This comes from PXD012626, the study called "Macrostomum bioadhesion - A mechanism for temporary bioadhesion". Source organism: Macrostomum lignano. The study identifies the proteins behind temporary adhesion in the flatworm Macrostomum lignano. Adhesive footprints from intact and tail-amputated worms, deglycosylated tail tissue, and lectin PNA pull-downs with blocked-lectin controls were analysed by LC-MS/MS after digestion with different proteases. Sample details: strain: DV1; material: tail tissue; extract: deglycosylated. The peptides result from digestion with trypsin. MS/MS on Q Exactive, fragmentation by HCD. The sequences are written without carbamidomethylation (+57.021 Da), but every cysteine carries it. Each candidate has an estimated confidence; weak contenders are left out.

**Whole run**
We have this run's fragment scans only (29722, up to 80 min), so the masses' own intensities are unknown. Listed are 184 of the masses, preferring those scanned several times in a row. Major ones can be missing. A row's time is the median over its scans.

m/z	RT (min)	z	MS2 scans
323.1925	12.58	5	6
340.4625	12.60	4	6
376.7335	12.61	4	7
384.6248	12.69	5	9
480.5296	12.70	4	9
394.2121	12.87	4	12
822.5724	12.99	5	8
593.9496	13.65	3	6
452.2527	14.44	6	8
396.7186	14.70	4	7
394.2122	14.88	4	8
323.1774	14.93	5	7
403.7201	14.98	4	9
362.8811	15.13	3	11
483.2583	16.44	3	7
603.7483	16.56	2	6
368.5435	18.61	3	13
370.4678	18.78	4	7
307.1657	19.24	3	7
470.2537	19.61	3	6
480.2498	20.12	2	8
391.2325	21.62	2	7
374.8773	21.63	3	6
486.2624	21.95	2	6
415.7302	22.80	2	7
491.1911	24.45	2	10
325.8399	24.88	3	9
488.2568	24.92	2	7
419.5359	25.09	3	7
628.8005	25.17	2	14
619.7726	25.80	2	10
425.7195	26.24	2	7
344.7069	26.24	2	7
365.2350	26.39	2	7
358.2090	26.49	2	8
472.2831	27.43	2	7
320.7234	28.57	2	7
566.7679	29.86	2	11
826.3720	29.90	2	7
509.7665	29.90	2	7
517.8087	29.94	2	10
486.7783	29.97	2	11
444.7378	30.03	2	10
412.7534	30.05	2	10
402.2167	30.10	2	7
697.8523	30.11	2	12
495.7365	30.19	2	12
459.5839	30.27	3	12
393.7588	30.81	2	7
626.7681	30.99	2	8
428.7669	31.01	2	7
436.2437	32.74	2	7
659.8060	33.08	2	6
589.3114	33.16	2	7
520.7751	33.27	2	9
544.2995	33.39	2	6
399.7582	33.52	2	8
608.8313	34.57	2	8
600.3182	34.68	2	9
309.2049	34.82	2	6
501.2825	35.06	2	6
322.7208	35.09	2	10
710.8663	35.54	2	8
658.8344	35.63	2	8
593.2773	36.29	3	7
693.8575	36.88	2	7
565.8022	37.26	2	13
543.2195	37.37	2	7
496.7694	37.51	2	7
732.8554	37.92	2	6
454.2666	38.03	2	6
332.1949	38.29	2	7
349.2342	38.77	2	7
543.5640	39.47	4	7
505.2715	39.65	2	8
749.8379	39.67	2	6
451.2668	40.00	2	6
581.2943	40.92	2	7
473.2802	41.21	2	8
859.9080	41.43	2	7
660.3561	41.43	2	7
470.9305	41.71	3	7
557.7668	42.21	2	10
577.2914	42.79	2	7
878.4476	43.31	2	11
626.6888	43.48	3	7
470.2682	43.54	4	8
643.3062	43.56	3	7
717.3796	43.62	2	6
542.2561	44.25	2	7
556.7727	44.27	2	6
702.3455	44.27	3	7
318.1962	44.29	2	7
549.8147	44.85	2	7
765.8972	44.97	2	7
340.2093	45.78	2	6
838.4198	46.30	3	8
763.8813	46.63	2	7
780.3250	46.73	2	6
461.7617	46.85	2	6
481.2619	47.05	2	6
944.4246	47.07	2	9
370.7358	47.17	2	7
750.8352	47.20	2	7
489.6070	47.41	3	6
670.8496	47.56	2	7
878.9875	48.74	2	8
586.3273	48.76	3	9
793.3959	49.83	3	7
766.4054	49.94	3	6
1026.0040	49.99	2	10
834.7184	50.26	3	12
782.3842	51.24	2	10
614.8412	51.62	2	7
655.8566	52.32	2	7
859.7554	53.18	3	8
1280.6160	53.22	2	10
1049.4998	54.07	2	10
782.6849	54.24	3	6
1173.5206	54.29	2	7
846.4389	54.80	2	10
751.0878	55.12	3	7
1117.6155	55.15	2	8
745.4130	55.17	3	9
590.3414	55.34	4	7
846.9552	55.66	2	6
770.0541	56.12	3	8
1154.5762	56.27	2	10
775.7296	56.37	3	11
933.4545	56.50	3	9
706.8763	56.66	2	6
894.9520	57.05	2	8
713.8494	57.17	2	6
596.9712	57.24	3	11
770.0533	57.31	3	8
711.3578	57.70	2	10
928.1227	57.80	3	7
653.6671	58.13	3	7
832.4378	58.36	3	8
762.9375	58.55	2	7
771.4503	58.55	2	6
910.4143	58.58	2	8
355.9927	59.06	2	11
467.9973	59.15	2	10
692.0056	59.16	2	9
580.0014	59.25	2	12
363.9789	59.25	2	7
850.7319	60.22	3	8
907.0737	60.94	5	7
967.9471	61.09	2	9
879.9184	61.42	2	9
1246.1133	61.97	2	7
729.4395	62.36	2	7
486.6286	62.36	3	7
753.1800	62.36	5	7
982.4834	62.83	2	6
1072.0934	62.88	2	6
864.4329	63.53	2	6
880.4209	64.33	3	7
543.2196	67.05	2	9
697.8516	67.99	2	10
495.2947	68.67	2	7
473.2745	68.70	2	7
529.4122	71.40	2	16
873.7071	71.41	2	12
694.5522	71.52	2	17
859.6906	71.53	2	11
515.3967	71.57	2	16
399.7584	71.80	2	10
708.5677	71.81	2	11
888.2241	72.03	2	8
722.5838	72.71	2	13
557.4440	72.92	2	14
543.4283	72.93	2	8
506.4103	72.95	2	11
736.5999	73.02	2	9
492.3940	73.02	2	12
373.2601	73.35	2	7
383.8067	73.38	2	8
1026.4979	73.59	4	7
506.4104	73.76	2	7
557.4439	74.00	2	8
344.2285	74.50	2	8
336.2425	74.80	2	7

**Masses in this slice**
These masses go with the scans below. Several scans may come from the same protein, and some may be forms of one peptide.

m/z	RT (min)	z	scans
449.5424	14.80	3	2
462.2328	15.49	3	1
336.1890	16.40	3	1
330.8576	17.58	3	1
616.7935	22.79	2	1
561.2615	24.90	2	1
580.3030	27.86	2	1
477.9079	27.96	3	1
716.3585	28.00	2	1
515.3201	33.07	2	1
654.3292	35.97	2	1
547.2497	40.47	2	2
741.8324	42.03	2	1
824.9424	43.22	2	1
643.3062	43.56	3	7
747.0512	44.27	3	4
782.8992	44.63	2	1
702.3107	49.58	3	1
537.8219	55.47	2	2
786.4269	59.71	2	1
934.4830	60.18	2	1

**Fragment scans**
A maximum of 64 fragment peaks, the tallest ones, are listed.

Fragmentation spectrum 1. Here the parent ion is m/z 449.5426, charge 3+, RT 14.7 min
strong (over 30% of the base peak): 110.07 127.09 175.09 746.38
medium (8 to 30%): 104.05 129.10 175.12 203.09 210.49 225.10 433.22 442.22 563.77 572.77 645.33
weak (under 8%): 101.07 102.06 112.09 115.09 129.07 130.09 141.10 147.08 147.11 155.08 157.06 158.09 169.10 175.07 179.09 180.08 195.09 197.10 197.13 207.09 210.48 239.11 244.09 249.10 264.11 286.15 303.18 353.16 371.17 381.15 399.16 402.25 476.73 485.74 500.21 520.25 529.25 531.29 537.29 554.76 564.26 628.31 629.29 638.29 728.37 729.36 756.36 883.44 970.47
Proposed peptides:
1. AMSSSHTNEVQR - 0.99
Protein: SH3 domain-containing protein (A0A1I8HZC2)
Assignments:
m/z 101.07: imm Q
m/z 102.06: imm E
m/z 104.05: imm M
m/z 110.07: imm H
m/z 112.09: imm R-NH3
m/z 147.08: SS-CO internal
m/z 157.06: SS-H2O internal
m/z 158.09: y1-NH3
m/z 175.07: SS internal
m/z 175.09: a2
m/z 175.12: y1
m/z 197.10: SH-CO internal
m/z 203.09: b2
m/z 207.09: SH-H2O internal
m/z 225.10: SH internal
m/z 239.11: HT internal
m/z 244.09: NE internal
m/z 286.15: y2-NH3
m/z 303.18: y2
m/z 353.16: HTN internal
m/z 399.16: SSSH internal
m/z 402.25: y3
m/z 433.22: y7-H2O^2
m/z 442.22: y7^2
m/z 476.73: y8-H2O^2
m/z 485.74: y8^2
m/z 520.25: y9-H2O^2
m/z 529.25: y9^2
m/z 531.29: y4
m/z 563.77: y10-H2O^2
m/z 564.26: y10-NH3^2
m/z 572.77: y10^2
m/z 628.31: y5-NH3
m/z 629.29: y11-H2O^2
m/z 638.29: y11^2
m/z 645.33: y5
m/z 728.37: y6-H2O
m/z 746.38: y6
m/z 883.44: y7
m/z 970.47: y8

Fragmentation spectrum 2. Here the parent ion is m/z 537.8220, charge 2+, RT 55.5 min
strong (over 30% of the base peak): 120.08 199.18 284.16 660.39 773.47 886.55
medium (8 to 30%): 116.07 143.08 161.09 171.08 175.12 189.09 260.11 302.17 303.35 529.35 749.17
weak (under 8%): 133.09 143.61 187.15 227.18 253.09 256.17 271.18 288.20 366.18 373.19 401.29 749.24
Proposed peptides: none found

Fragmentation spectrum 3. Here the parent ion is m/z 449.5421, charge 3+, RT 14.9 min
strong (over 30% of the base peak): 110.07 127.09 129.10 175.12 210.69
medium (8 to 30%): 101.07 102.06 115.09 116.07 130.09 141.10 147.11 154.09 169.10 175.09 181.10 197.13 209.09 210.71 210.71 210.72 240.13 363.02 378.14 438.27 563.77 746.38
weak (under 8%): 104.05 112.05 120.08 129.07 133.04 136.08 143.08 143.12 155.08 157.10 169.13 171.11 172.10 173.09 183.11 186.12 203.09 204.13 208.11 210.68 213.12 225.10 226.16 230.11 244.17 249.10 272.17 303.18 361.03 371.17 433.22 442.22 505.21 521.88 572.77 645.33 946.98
Same precursor as scan 1 and at about the same time. The peaks in common include scan 1's b2, y1, y2, y5, y6, y7^2 and y10^2.
Proposed peptides:
1. AMSSSHTNEVQR - 0.98
Protein: SH3 domain-containing protein (A0A1I8HZC2)
Assignments:
m/z 101.07: imm Q
m/z 102.06: imm E
m/z 104.05: imm M
m/z 110.07: imm H
m/z 175.09: a2
m/z 175.12: y1
m/z 203.09: b2
m/z 303.18: y2
m/z 433.22: y7-H2O^2
m/z 442.22: y7^2
m/z 563.77: y10-H2O^2
m/z 572.77: y10^2
m/z 645.33: y5
m/z 746.38: y6

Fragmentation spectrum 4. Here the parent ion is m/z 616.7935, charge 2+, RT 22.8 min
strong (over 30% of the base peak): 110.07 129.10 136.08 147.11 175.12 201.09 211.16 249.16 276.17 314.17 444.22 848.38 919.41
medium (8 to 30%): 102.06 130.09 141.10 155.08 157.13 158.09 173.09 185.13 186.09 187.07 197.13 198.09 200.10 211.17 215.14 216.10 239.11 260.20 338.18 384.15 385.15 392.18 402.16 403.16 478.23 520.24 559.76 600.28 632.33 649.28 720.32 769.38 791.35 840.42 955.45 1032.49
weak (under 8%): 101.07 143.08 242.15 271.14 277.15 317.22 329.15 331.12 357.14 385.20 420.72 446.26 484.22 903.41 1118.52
Proposed peptides:
1. AEIAGAAEEDTR - 0.99
Protein: SH3 domain-containing protein (A0A1I8HZC2)
Assignments:
m/z 102.06: imm E
m/z 158.09: y1-NH3
m/z 173.09: a2
m/z 175.12: y1
m/z 200.10: AGA internal
m/z 201.09: b2
m/z 242.15: IAG internal
m/z 271.14: AGAA internal
m/z 276.17: y2
m/z 314.17: b3
m/z 329.15: GAAE internal
m/z 520.24: y4
m/z 649.28: y5
m/z 720.32: y6
m/z 791.35: y7
m/z 848.38: y8
m/z 919.41: y9
m/z 1032.49: y10

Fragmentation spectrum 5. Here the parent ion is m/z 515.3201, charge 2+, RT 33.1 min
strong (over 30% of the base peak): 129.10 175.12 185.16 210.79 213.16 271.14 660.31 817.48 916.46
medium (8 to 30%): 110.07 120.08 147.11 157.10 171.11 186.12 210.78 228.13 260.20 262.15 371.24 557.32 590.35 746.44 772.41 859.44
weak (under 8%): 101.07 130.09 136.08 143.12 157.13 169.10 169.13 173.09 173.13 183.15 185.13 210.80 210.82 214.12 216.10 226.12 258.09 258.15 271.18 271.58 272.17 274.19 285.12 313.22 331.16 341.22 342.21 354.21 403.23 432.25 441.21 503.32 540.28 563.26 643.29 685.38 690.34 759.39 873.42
Proposed peptides:
1. VLAGVSGSVIK - 0.95
Protein: Long-chain-fatty-acid--CoA ligase (BOX15_Mlig017940g2, A0A267G821)
Assignments:
m/z 129.10: y1-H2O
m/z 130.09: y1-NH3
m/z 147.11: y1
m/z 185.16: a2
m/z 213.16: b2
m/z 228.13: AGV internal
m/z 260.20: y2
m/z 313.22: a4
m/z 331.16: VSGS internal
m/z 341.22: b4
m/z 503.32: y5
m/z 590.35: y6
m/z 746.44: y8
m/z 817.48: y9

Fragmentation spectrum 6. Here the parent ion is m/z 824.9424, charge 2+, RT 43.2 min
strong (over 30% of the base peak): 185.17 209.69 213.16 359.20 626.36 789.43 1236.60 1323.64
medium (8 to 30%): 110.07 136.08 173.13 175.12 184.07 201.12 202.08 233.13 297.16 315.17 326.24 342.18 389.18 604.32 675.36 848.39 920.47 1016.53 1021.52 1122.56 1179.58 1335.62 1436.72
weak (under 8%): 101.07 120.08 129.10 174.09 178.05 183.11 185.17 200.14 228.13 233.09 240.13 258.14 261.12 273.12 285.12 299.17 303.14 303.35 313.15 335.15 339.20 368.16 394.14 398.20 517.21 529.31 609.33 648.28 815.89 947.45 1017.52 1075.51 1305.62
Proposed peptides:
1. IVLSGGTTMYPGLPSR - 0.99
Protein: Uncharacterized protein (BOX15_Mlig010197g7, A0A267HA45)
Assignments:
m/z 136.08: imm Y
m/z 173.13: LS-CO internal
m/z 175.12: y1
m/z 183.11: LS-H2O internal
m/z 184.07: SGG-H2O internal
m/z 185.17: a2
m/z 201.12: LS internal
m/z 202.08: SGG internal
m/z 213.16: b2
m/z 233.09: TM internal
m/z 233.13: YP-CO internal
m/z 240.13: LSG-H2O internal
m/z 258.14: LSG internal
m/z 261.12: YP internal
m/z 315.17: LSGG internal
m/z 326.24: b3
m/z 342.18: y3-NH3
m/z 359.20: y3
m/z 529.31: y5
m/z 609.33: y6-NH3
m/z 626.36: y6
m/z 789.43: y7
m/z 920.47: y8
m/z 1021.52: y9
m/z 1122.56: y10
m/z 1179.58: y11
m/z 1236.60: y12
m/z 1305.62: y13-H2O
m/z 1323.64: y13
m/z 1436.72: y14

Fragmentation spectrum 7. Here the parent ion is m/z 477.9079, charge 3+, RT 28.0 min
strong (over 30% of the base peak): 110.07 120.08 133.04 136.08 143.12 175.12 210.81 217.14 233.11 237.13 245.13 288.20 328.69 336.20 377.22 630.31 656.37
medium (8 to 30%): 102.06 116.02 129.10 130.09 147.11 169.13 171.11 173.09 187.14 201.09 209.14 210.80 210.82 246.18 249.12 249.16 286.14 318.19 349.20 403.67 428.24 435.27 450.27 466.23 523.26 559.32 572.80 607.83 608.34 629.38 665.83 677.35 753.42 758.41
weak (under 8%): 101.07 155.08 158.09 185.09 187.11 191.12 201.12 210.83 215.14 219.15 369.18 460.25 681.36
Proposed peptides:
1. HVVVCDNGTGFVK - 0.99
Protein: Uncharacterized protein (BOX15_Mlig010197g7, A0A267HA45)
Assignments:
m/z 110.07: imm H
m/z 120.08: imm F
m/z 129.10: y1-H2O
m/z 130.09: y1-NH3
m/z 133.04: imm C(cam)
m/z 147.11: y1
m/z 209.14: a2
m/z 237.13: b2
m/z 246.18: y2
m/z 318.19: b3-H2O
m/z 336.20: b3
m/z 435.27: b4
m/z 450.27: y4
m/z 608.34: y6

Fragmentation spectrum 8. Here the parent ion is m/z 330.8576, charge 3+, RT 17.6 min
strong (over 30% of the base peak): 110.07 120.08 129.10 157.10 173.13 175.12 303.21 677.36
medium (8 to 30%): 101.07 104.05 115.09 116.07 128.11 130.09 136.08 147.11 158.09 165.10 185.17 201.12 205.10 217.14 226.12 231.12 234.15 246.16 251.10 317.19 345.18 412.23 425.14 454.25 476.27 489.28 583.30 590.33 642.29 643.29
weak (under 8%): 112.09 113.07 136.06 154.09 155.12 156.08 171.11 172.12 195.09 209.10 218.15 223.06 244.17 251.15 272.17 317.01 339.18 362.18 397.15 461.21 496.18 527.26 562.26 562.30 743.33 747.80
Proposed peptides:
1. TVISTADKR - 0.99
Protein: a variant or close relative of phosphoenolpyruvate carboxykinase (GTP) (BOX15_Mlig014597g1, A0A267GPT6)
Assignments:
m/z 112.09: imm R-NH3
m/z 158.09: y1-NH3
m/z 173.13: a2
m/z 175.12: y1
m/z 201.12: b2
m/z 303.21: y2
m/z 339.18: y6^2
m/z 489.28: y4
m/z 590.33: y5
m/z 677.36: y6

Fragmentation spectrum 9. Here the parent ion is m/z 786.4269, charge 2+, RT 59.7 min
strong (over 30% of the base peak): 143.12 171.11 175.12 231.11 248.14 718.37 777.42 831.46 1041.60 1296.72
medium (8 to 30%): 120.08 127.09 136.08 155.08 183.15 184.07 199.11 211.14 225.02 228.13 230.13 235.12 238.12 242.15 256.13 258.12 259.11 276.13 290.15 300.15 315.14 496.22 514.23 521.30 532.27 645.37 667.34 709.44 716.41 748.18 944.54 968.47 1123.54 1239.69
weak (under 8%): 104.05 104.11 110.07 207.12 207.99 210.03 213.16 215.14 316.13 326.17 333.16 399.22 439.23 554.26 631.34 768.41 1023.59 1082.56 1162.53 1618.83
Proposed peptides:
1. QFGPTPLLSVLEDR - 0.99
Protein: Long-chain-fatty-acid--CoA ligase (BOX15_Mlig017940g2, A0A267G821)
Assignments:
m/z 120.08: imm F
m/z 127.09: GP-CO internal
m/z 155.08: GP internal
m/z 175.12: y1
m/z 183.15: PL-CO internal
m/z 199.11: PT internal
m/z 211.14: PL internal
m/z 213.16: VL internal
m/z 238.12: GPT-H2O internal
m/z 248.14: a2
m/z 256.13: GPT internal
m/z 258.12: b2-H2O
m/z 259.11: b2-NH3
m/z 276.13: b2
m/z 290.15: y2
m/z 315.14: b3-H2O
m/z 316.13: b3-NH3
m/z 333.16: b3
m/z 514.23: b5-NH3
m/z 521.30: y9^2
m/z 532.27: y4
m/z 631.34: y5
m/z 718.37: y6
m/z 777.42: prec-H2O^2
m/z 831.46: y7
m/z 944.54: y8
m/z 1023.59: y9-H2O
m/z 1041.60: y9
m/z 1239.69: y11
m/z 1296.72: y12
Probable second peptide in the scan: GLEVLYMTDPIDEYATQQLR, charge 3, m/z 785.72; its peaks: b2 171.11, b3 300.15, b4 399.22, y5 645.37, y6 716.41, y9 1123.54

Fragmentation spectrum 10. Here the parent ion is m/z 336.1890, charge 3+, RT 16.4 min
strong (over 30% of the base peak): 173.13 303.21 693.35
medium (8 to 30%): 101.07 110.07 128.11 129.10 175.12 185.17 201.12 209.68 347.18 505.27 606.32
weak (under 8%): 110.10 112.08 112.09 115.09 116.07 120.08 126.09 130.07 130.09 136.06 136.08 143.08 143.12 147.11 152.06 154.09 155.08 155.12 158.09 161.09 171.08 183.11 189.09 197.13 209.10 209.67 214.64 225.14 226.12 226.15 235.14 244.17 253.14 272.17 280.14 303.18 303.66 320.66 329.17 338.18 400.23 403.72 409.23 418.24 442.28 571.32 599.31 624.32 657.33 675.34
Proposed peptides:
1. TVISTSDKR - 0.99
Protein: phosphoenolpyruvate carboxykinase (GTP) (BOX15_Mlig014597g1, A0A267GPT6)
Assignments:
m/z 112.09: imm R-NH3
m/z 158.09: y1-NH3
m/z 161.09: ST-CO internal
m/z 171.08: ST-H2O internal
m/z 173.13: a2
m/z 175.12: y1
m/z 183.11: b2-H2O
m/z 189.09: ST internal
m/z 201.12: b2
m/z 253.14: y4^2
m/z 303.21: y2
m/z 303.66: y5^2
m/z 338.18: y6-H2O^2
m/z 347.18: y6^2
m/z 400.23: y3-H2O
m/z 403.72: y7^2
m/z 418.24: y3
m/z 505.27: y4
m/z 606.32: y5
m/z 675.34: y6-H2O
m/z 693.35: y6

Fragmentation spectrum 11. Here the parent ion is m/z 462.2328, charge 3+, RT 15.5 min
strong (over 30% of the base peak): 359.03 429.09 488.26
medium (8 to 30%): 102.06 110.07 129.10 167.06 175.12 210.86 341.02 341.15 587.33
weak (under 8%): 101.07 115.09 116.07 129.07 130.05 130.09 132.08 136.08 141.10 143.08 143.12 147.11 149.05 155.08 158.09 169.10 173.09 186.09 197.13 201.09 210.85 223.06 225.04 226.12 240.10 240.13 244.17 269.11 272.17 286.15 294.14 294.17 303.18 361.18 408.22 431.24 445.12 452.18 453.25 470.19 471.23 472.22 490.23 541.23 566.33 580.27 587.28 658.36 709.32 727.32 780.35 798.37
Proposed peptides:
1. EKPAGDEAVGQQR - 0.99
Protein: SH3 domain-containing protein (A0A1I8HZC2)
Assignments:
m/z 101.07: imm Q
m/z 102.06: a1
m/z 158.09: y1-NH3
m/z 169.10: b3-H2O^2
m/z 175.12: y1
m/z 226.12: PAG internal
m/z 240.13: b2-H2O
m/z 286.15: y2-NH3
m/z 294.17: y5^2
m/z 303.18: y2
m/z 341.15: PAGD internal
m/z 408.22: b4-H2O
m/z 431.24: y3
m/z 470.19: PAGDE internal
m/z 471.23: y4-NH3
m/z 488.26: y4
m/z 541.23: PAGDEA internal
m/z 580.27: b6-H2O
m/z 587.33: y5
m/z 658.36: y6
m/z 709.32: b7-H2O
m/z 727.32: b7
m/z 780.35: b8-H2O
m/z 798.37: b8

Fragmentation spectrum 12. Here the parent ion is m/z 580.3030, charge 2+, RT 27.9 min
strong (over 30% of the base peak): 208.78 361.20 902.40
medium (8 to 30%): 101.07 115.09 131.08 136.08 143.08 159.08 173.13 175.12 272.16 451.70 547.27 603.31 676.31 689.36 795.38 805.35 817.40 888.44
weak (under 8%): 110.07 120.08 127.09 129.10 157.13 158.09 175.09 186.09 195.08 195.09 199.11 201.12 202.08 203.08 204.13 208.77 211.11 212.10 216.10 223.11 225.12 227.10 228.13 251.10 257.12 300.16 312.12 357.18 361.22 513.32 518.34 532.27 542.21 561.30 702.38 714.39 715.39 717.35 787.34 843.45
Proposed peptides:
1. SAIADVAAQEGK - 0.90
Protein: SH3 domain-containing protein (A0A1I8HZC2)
Assignments:
m/z 101.07: imm Q
m/z 129.10: y1-H2O
m/z 131.08: a2
m/z 159.08: b2
m/z 204.13: y2
m/z 272.16: b3
m/z 532.27: y5
m/z 603.31: y6
m/z 702.38: y7
m/z 817.40: y8
m/z 888.44: y9

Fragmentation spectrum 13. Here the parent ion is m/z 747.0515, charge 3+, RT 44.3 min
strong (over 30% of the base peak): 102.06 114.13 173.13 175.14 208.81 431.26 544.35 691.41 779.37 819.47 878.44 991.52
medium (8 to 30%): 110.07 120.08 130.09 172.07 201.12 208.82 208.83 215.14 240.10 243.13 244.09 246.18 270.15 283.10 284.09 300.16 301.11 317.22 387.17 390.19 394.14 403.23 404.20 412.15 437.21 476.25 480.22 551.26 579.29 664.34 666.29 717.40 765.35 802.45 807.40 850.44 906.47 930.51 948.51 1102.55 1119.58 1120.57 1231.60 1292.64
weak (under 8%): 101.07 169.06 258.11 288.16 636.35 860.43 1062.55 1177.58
Proposed peptides:
1. IMTRMGKDALEAIQGDNFVK as its M+2 isotope - 0.50
Protein: phosphoenolpyruvate carboxykinase (GTP) (BOX15_Mlig014597g1, A0A267GPT6), if the peptide is right
Assignments:
m/z 101.07: imm Q
m/z 102.06: imm E
m/z 120.08: imm F
m/z 130.09: y1-NH3
m/z 243.13: b4-NH3^2
m/z 246.18: y2
m/z 404.20: y7^2
m/z 807.40: y7
m/z 991.52: y9
m/z 1102.55: y10-H2O
m/z 1120.57: y10

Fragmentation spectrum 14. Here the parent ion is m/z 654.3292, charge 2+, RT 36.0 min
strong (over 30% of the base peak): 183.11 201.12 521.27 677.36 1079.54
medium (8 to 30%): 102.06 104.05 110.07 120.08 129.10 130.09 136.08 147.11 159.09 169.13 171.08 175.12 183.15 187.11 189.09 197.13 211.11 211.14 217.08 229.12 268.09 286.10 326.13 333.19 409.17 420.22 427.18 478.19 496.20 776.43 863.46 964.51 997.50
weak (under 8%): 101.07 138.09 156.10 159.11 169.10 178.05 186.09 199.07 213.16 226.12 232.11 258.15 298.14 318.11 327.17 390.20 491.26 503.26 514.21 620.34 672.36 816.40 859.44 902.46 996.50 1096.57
Proposed peptides:
1. EVDTSVGVTSWK - 0.99
Protein: phosphoenolpyruvate carboxykinase (GTP) (BOX15_Mlig014597g1, A0A267GPT6)
Assignments:
m/z 102.06: a1
m/z 129.10: y1-H2O
m/z 130.09: y1-NH3
m/z 147.11: y1
m/z 159.09: imm W
m/z 159.11: SV-CO internal
m/z 169.10: SV-H2O internal
m/z 171.08: TS-H2O internal
m/z 187.11: SV internal
m/z 189.09: TS internal
m/z 199.07: DT-H2O internal
m/z 201.12: a2
m/z 211.11: b2-H2O
m/z 217.08: DT internal
m/z 229.12: b2
m/z 258.15: GVT internal
m/z 326.13: b3-H2O
m/z 333.19: y2
m/z 420.22: y3
m/z 427.18: b4-H2O
m/z 503.26: y4-H2O
m/z 514.21: b5-H2O
m/z 521.27: y4
m/z 620.34: y5
m/z 677.36: y6
m/z 776.43: y7
m/z 863.46: y8
m/z 964.51: y9
m/z 1079.54: y10

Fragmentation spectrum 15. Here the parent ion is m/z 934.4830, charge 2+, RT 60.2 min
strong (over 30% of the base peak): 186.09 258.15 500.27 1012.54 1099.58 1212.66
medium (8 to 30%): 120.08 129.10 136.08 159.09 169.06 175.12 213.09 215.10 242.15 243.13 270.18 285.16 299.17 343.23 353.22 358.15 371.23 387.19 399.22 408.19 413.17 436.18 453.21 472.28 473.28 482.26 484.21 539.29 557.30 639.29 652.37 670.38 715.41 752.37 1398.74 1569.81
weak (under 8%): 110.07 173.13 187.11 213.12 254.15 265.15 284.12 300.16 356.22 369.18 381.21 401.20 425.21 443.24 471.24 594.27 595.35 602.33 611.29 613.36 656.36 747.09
Proposed peptides:
1. GQLGNWLSPAELENALR - 0.90
Protein: phosphoenolpyruvate carboxykinase (GTP) (BOX15_Mlig014597g1, A0A267GPT6)
Assignments:
m/z 159.09: imm W
m/z 169.06: b2-NH3
m/z 175.12: y1
m/z 186.09: b2
m/z 242.15: QL internal
m/z 243.13: EL internal
m/z 285.16: LGN internal
m/z 299.17: b3
m/z 358.15: GNW internal
m/z 453.21: b5-NH3
m/z 471.24: LGNW internal
m/z 473.28: y4
m/z 602.33: y5
m/z 639.29: b6-NH3
m/z 715.41: y6
m/z 752.37: b7-NH3
m/z 1012.54: y9
m/z 1099.58: y10
m/z 1212.66: y11
m/z 1398.74: y12
m/z 1569.81: y14

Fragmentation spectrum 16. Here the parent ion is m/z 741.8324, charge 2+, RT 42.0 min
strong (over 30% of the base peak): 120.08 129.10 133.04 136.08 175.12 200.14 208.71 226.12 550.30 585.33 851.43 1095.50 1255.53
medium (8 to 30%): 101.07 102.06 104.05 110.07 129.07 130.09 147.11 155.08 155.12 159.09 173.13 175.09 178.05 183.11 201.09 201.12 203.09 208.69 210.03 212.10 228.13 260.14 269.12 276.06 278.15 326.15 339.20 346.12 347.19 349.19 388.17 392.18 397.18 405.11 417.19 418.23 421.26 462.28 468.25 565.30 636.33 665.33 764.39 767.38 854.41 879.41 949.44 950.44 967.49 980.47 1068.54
Proposed peptides:
1. NLCDESVDEFVR - 0.99
Protein: Uncharacterized protein (BOX15_Mlig000939g1, A0A267DVG4)
Assignments:
m/z 102.06: imm E
m/z 120.08: imm F
m/z 133.04: imm C(cam)
m/z 175.12: y1
m/z 200.14: a2
m/z 228.13: b2
m/z 388.17: b3
m/z 405.11: CDE internal
m/z 421.26: y3
m/z 550.30: y4
m/z 665.33: y5
m/z 764.39: y6
m/z 851.43: y7
m/z 980.47: y8
m/z 1095.50: y9
m/z 1255.53: y10
Probable second peptide in the scan: AGAGSATLSMAFAAEK, charge 2, m/z 741.87; its peaks: b2 129.07, y1 147.11, y3 347.19, y4 418.23, y5 565.30, y6 636.33, y7 767.38, y8 854.41, y9 967.49, y10 1068.54

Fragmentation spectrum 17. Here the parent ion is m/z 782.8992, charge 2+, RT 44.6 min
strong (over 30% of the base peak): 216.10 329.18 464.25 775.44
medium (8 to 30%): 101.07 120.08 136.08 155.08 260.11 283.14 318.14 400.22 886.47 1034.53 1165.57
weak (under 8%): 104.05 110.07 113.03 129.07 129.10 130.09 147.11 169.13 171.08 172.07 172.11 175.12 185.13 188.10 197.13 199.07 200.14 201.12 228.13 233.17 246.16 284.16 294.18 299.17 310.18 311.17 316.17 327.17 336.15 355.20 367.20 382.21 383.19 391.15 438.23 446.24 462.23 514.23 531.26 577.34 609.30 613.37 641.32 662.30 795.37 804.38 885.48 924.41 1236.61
Proposed peptides:
1. TNLAMMQPTLPGYK - 0.99
Protein: phosphoenolpyruvate carboxykinase (GTP) (BOX15_Mlig014597g1, A0A267GPT6)
Assignments:
m/z 101.07: imm Q
m/z 104.05: imm M
m/z 129.10: y1-H2O
m/z 130.09: y1-NH3
m/z 136.08: imm Y
m/z 147.11: y1
m/z 155.08: PG internal
m/z 185.13: LA internal
m/z 188.10: a2
m/z 199.07: b2-NH3
m/z 200.14: NL-CO internal
m/z 216.10: b2
m/z 228.13: NL internal
m/z 260.11: MQ internal
m/z 299.17: NLA internal
m/z 310.18: y2
m/z 311.17: b3-H2O
m/z 316.17: LAM internal
m/z 318.14: PGY internal
m/z 327.17: QPT internal
m/z 329.18: b3
m/z 367.20: y3
m/z 382.21: b4-H2O
m/z 383.19: b4-NH3
m/z 391.15: MMQ internal
m/z 400.22: b4
m/z 446.24: y4-H2O
m/z 464.25: y4
m/z 514.23: b5-NH3
m/z 531.26: b5
m/z 577.34: y5
m/z 662.30: b6
m/z 775.44: y7
m/z 885.48: y8-H2O
m/z 886.47: y8-NH3
m/z 1034.53: y9
m/z 1165.57: y10
m/z 1236.61: y11

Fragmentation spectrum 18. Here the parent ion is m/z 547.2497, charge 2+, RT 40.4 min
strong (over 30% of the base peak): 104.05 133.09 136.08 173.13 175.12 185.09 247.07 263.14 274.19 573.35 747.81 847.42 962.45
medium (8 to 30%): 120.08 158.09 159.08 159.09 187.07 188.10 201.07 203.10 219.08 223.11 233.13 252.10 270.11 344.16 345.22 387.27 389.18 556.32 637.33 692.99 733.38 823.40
Proposed peptides:
1. MDNCWLVR - 0.99
Protein: phosphoenolpyruvate carboxykinase (GTP) (BOX15_Mlig014597g1, A0A267GPT6)
Assignments:
m/z 104.05: imm M
m/z 158.09: y1-NH3
m/z 159.09: imm W
m/z 175.12: y1
m/z 219.08: a2
m/z 247.07: b2
m/z 274.19: y2
m/z 387.27: y3
m/z 556.32: y4-NH3
m/z 573.35: y4
m/z 733.38: y5
m/z 847.42: y6
m/z 962.45: y7

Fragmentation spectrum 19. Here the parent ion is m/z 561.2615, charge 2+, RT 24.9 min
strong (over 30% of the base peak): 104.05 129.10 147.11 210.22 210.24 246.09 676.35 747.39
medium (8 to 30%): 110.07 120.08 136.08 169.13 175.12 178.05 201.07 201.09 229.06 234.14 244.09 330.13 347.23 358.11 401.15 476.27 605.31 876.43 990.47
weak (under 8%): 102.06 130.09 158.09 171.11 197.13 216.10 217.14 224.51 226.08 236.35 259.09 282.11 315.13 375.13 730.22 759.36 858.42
Proposed peptides:
1. MNEAAEELSK - 0.99
Protein: ADP-ribosylation factor (BOX15_Mlig007902g3, A0A267EJ91)
Assignments:
m/z 102.06: imm E
m/z 104.05: imm M
m/z 129.10: y1-H2O
m/z 130.09: y1-NH3
m/z 147.11: y1
m/z 201.09: EA internal
m/z 216.10: NE-CO internal
m/z 226.08: NE-H2O internal
m/z 229.06: b2-NH3
m/z 234.14: y2
m/z 244.09: NE internal
m/z 246.09: b2
m/z 259.09: EE internal
m/z 315.13: NEA internal
m/z 330.13: AEE internal
m/z 347.23: y3
m/z 358.11: b3-NH3
m/z 375.13: b3
m/z 476.27: y4
m/z 605.31: y5
m/z 676.35: y6
m/z 747.39: y7
m/z 858.42: y8-H2O
m/z 876.43: y8
m/z 990.47: y9

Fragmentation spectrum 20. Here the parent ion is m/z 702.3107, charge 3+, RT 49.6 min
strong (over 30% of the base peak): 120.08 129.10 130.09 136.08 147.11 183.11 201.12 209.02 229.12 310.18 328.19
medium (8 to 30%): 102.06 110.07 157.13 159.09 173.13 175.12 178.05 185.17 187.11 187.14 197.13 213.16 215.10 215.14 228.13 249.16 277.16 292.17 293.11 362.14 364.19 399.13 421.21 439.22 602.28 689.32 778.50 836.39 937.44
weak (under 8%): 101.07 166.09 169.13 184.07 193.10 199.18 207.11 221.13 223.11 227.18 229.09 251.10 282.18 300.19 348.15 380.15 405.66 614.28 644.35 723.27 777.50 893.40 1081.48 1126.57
Proposed peptides: unassigned

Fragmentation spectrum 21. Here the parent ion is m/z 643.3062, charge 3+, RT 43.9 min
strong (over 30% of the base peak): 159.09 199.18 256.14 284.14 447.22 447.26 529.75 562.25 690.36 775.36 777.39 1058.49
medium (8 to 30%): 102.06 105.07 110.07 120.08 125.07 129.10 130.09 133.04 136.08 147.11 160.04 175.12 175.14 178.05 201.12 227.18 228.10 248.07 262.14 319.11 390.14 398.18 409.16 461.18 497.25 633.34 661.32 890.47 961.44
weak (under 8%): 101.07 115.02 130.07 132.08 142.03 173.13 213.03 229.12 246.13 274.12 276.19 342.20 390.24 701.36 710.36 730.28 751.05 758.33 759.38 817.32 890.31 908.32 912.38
Proposed peptides: unassigned

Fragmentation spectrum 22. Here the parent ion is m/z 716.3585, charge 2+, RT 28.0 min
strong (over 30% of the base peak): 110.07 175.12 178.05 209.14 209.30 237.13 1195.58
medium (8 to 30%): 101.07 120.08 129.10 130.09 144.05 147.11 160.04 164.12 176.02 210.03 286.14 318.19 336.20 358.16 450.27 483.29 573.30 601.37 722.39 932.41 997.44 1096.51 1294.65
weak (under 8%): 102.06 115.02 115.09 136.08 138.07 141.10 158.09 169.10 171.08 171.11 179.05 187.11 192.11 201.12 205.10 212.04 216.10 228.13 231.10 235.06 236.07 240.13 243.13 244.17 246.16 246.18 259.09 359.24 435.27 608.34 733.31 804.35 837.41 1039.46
Same neutral mass as scan 7, at another charge and at about the same time. The peaks in common include that scan's b2, b3, b4, y1, y2, y4 and y6.
Proposed peptides:
1. HVVVCDNGTGFVK - 0.99
Protein: Uncharacterized protein (BOX15_Mlig010197g7, A0A267HA45)
Assignments:
m/z 110.07: imm H
m/z 120.08: imm F
m/z 129.10: y1-H2O
m/z 130.09: y1-NH3
m/z 147.11: y1
m/z 205.10: GF internal
m/z 209.14: a2
m/z 216.10: GTG internal
m/z 237.13: b2
m/z 246.18: y2
m/z 318.19: b3-H2O
m/z 336.20: b3
m/z 435.27: b4
m/z 450.27: y4
m/z 608.34: y6
m/z 722.39: y7
m/z 837.41: y8
m/z 997.44: y9
m/z 1039.46: b10
m/z 1096.51: y10
m/z 1195.58: y11
m/z 1294.65: y12

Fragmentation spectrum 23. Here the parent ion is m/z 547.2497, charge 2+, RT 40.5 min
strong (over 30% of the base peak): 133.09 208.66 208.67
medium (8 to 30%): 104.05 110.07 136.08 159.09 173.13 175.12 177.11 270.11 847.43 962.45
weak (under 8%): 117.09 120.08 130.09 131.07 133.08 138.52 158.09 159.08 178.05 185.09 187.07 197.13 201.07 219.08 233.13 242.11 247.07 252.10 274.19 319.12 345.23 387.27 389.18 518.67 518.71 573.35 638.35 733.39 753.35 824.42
Same precursor as scan 18 and at about the same time. Shared peaks include scan 18's b2, y1, y2, y3, y4, y5, y6 and y7.
Proposed peptides:
1. MDNCWLVR - 0.99
Protein: phosphoenolpyruvate carboxykinase (GTP) (BOX15_Mlig014597g1, A0A267GPT6)
Assignments:
m/z 104.05: imm M
m/z 158.09: y1-NH3
m/z 159.09: imm W
m/z 175.12: y1
m/z 219.08: a2
m/z 247.07: b2
m/z 274.19: y2
m/z 387.27: y3
m/z 573.35: y4
m/z 733.39: y5
m/z 847.43: y6
m/z 962.45: y7

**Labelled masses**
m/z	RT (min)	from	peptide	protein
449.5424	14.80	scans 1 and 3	AMSSSHTNEVQR	SH3 domain-containing protein (A0A1I8HZC2)
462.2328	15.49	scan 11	EKPAGDEAVGQQR	SH3 domain-containing protein (A0A1I8HZC2)
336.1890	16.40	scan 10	TVISTSDKR	phosphoenolpyruvate carboxykinase (GTP) (A0A267GPT6)
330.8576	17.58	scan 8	TVISTADKR	a variant or close relative of phosphoenolpyruvate carboxykinase (GTP) (A0A267GPT6)
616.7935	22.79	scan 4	AEIAGAAEEDTR	SH3 domain-containing protein (A0A1I8HZC2)
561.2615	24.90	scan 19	MNEAAEELSK	ADP-ribosylation factor (A0A267EJ91)
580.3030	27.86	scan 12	SAIADVAAQEGK	SH3 domain-containing protein (A0A1I8HZC2)
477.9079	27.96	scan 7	HVVVCDNGTGFVK	Uncharacterized protein (A0A267HA45)
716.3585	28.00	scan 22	HVVVCDNGTGFVK	Uncharacterized protein (A0A267HA45)
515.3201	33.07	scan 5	VLAGVSGSVIK	Long-chain-fatty-acid--CoA ligase (A0A267G821)
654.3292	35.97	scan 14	EVDTSVGVTSWK	phosphoenolpyruvate carboxykinase (GTP) (A0A267GPT6)
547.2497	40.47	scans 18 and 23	MDNCWLVR	phosphoenolpyruvate carboxykinase (GTP) (A0A267GPT6)
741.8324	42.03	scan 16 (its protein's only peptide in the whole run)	NLCDESVDEFVR	Uncharacterized protein (A0A267DVG4) (rests on one peptide)
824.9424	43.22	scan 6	IVLSGGTTMYPGLPSR	Uncharacterized protein (A0A267HA45)
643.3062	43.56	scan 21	unknown	-
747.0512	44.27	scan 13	IMTRMGKDALEAIQGDNFVK as its M+2 isotope (only a guess)	phosphoenolpyruvate carboxykinase (GTP) (A0A267GPT6), if the peptide is right
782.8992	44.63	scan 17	TNLAMMQPTLPGYK	phosphoenolpyruvate carboxykinase (GTP) (A0A267GPT6)
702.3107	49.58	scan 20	unknown	-
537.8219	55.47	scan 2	unknown	-
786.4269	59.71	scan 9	QFGPTPLLSVLEDR	Long-chain-fatty-acid--CoA ligase (A0A267G821)
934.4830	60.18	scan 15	GQLGNWLSPAELENALR	phosphoenolpyruvate carboxykinase (GTP) (A0A267GPT6)

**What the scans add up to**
- Scans 1, 3, 4, 11 and 12: 4 peptides of SH3 domain-containing protein (A0A1I8HZC2). These scans cover residues 15-26, 96-107, 216-228 and 550-561 of its 713 residues.
- Scans 5 and 9: 2 peptides of Long-chain-fatty-acid--CoA ligase (BOX15_Mlig017940g2, A0A267G821). These scans cover residues 32-45 and 371-381 of its 701 residues.
- Scans 6, 7 and 22: 2 peptides of Uncharacterized protein (BOX15_Mlig010197g7, A0A267HA45). These scans cover residues 16-28 and 310-325 of its 404 residues.
- Scans 8, 10, 14, 15, 17, 18 and 23: 6 peptides of phosphoenolpyruvate carboxykinase (GTP) (BOX15_Mlig014597g1, A0A267GPT6) or of its close relatives. Scan 13 may belong here too.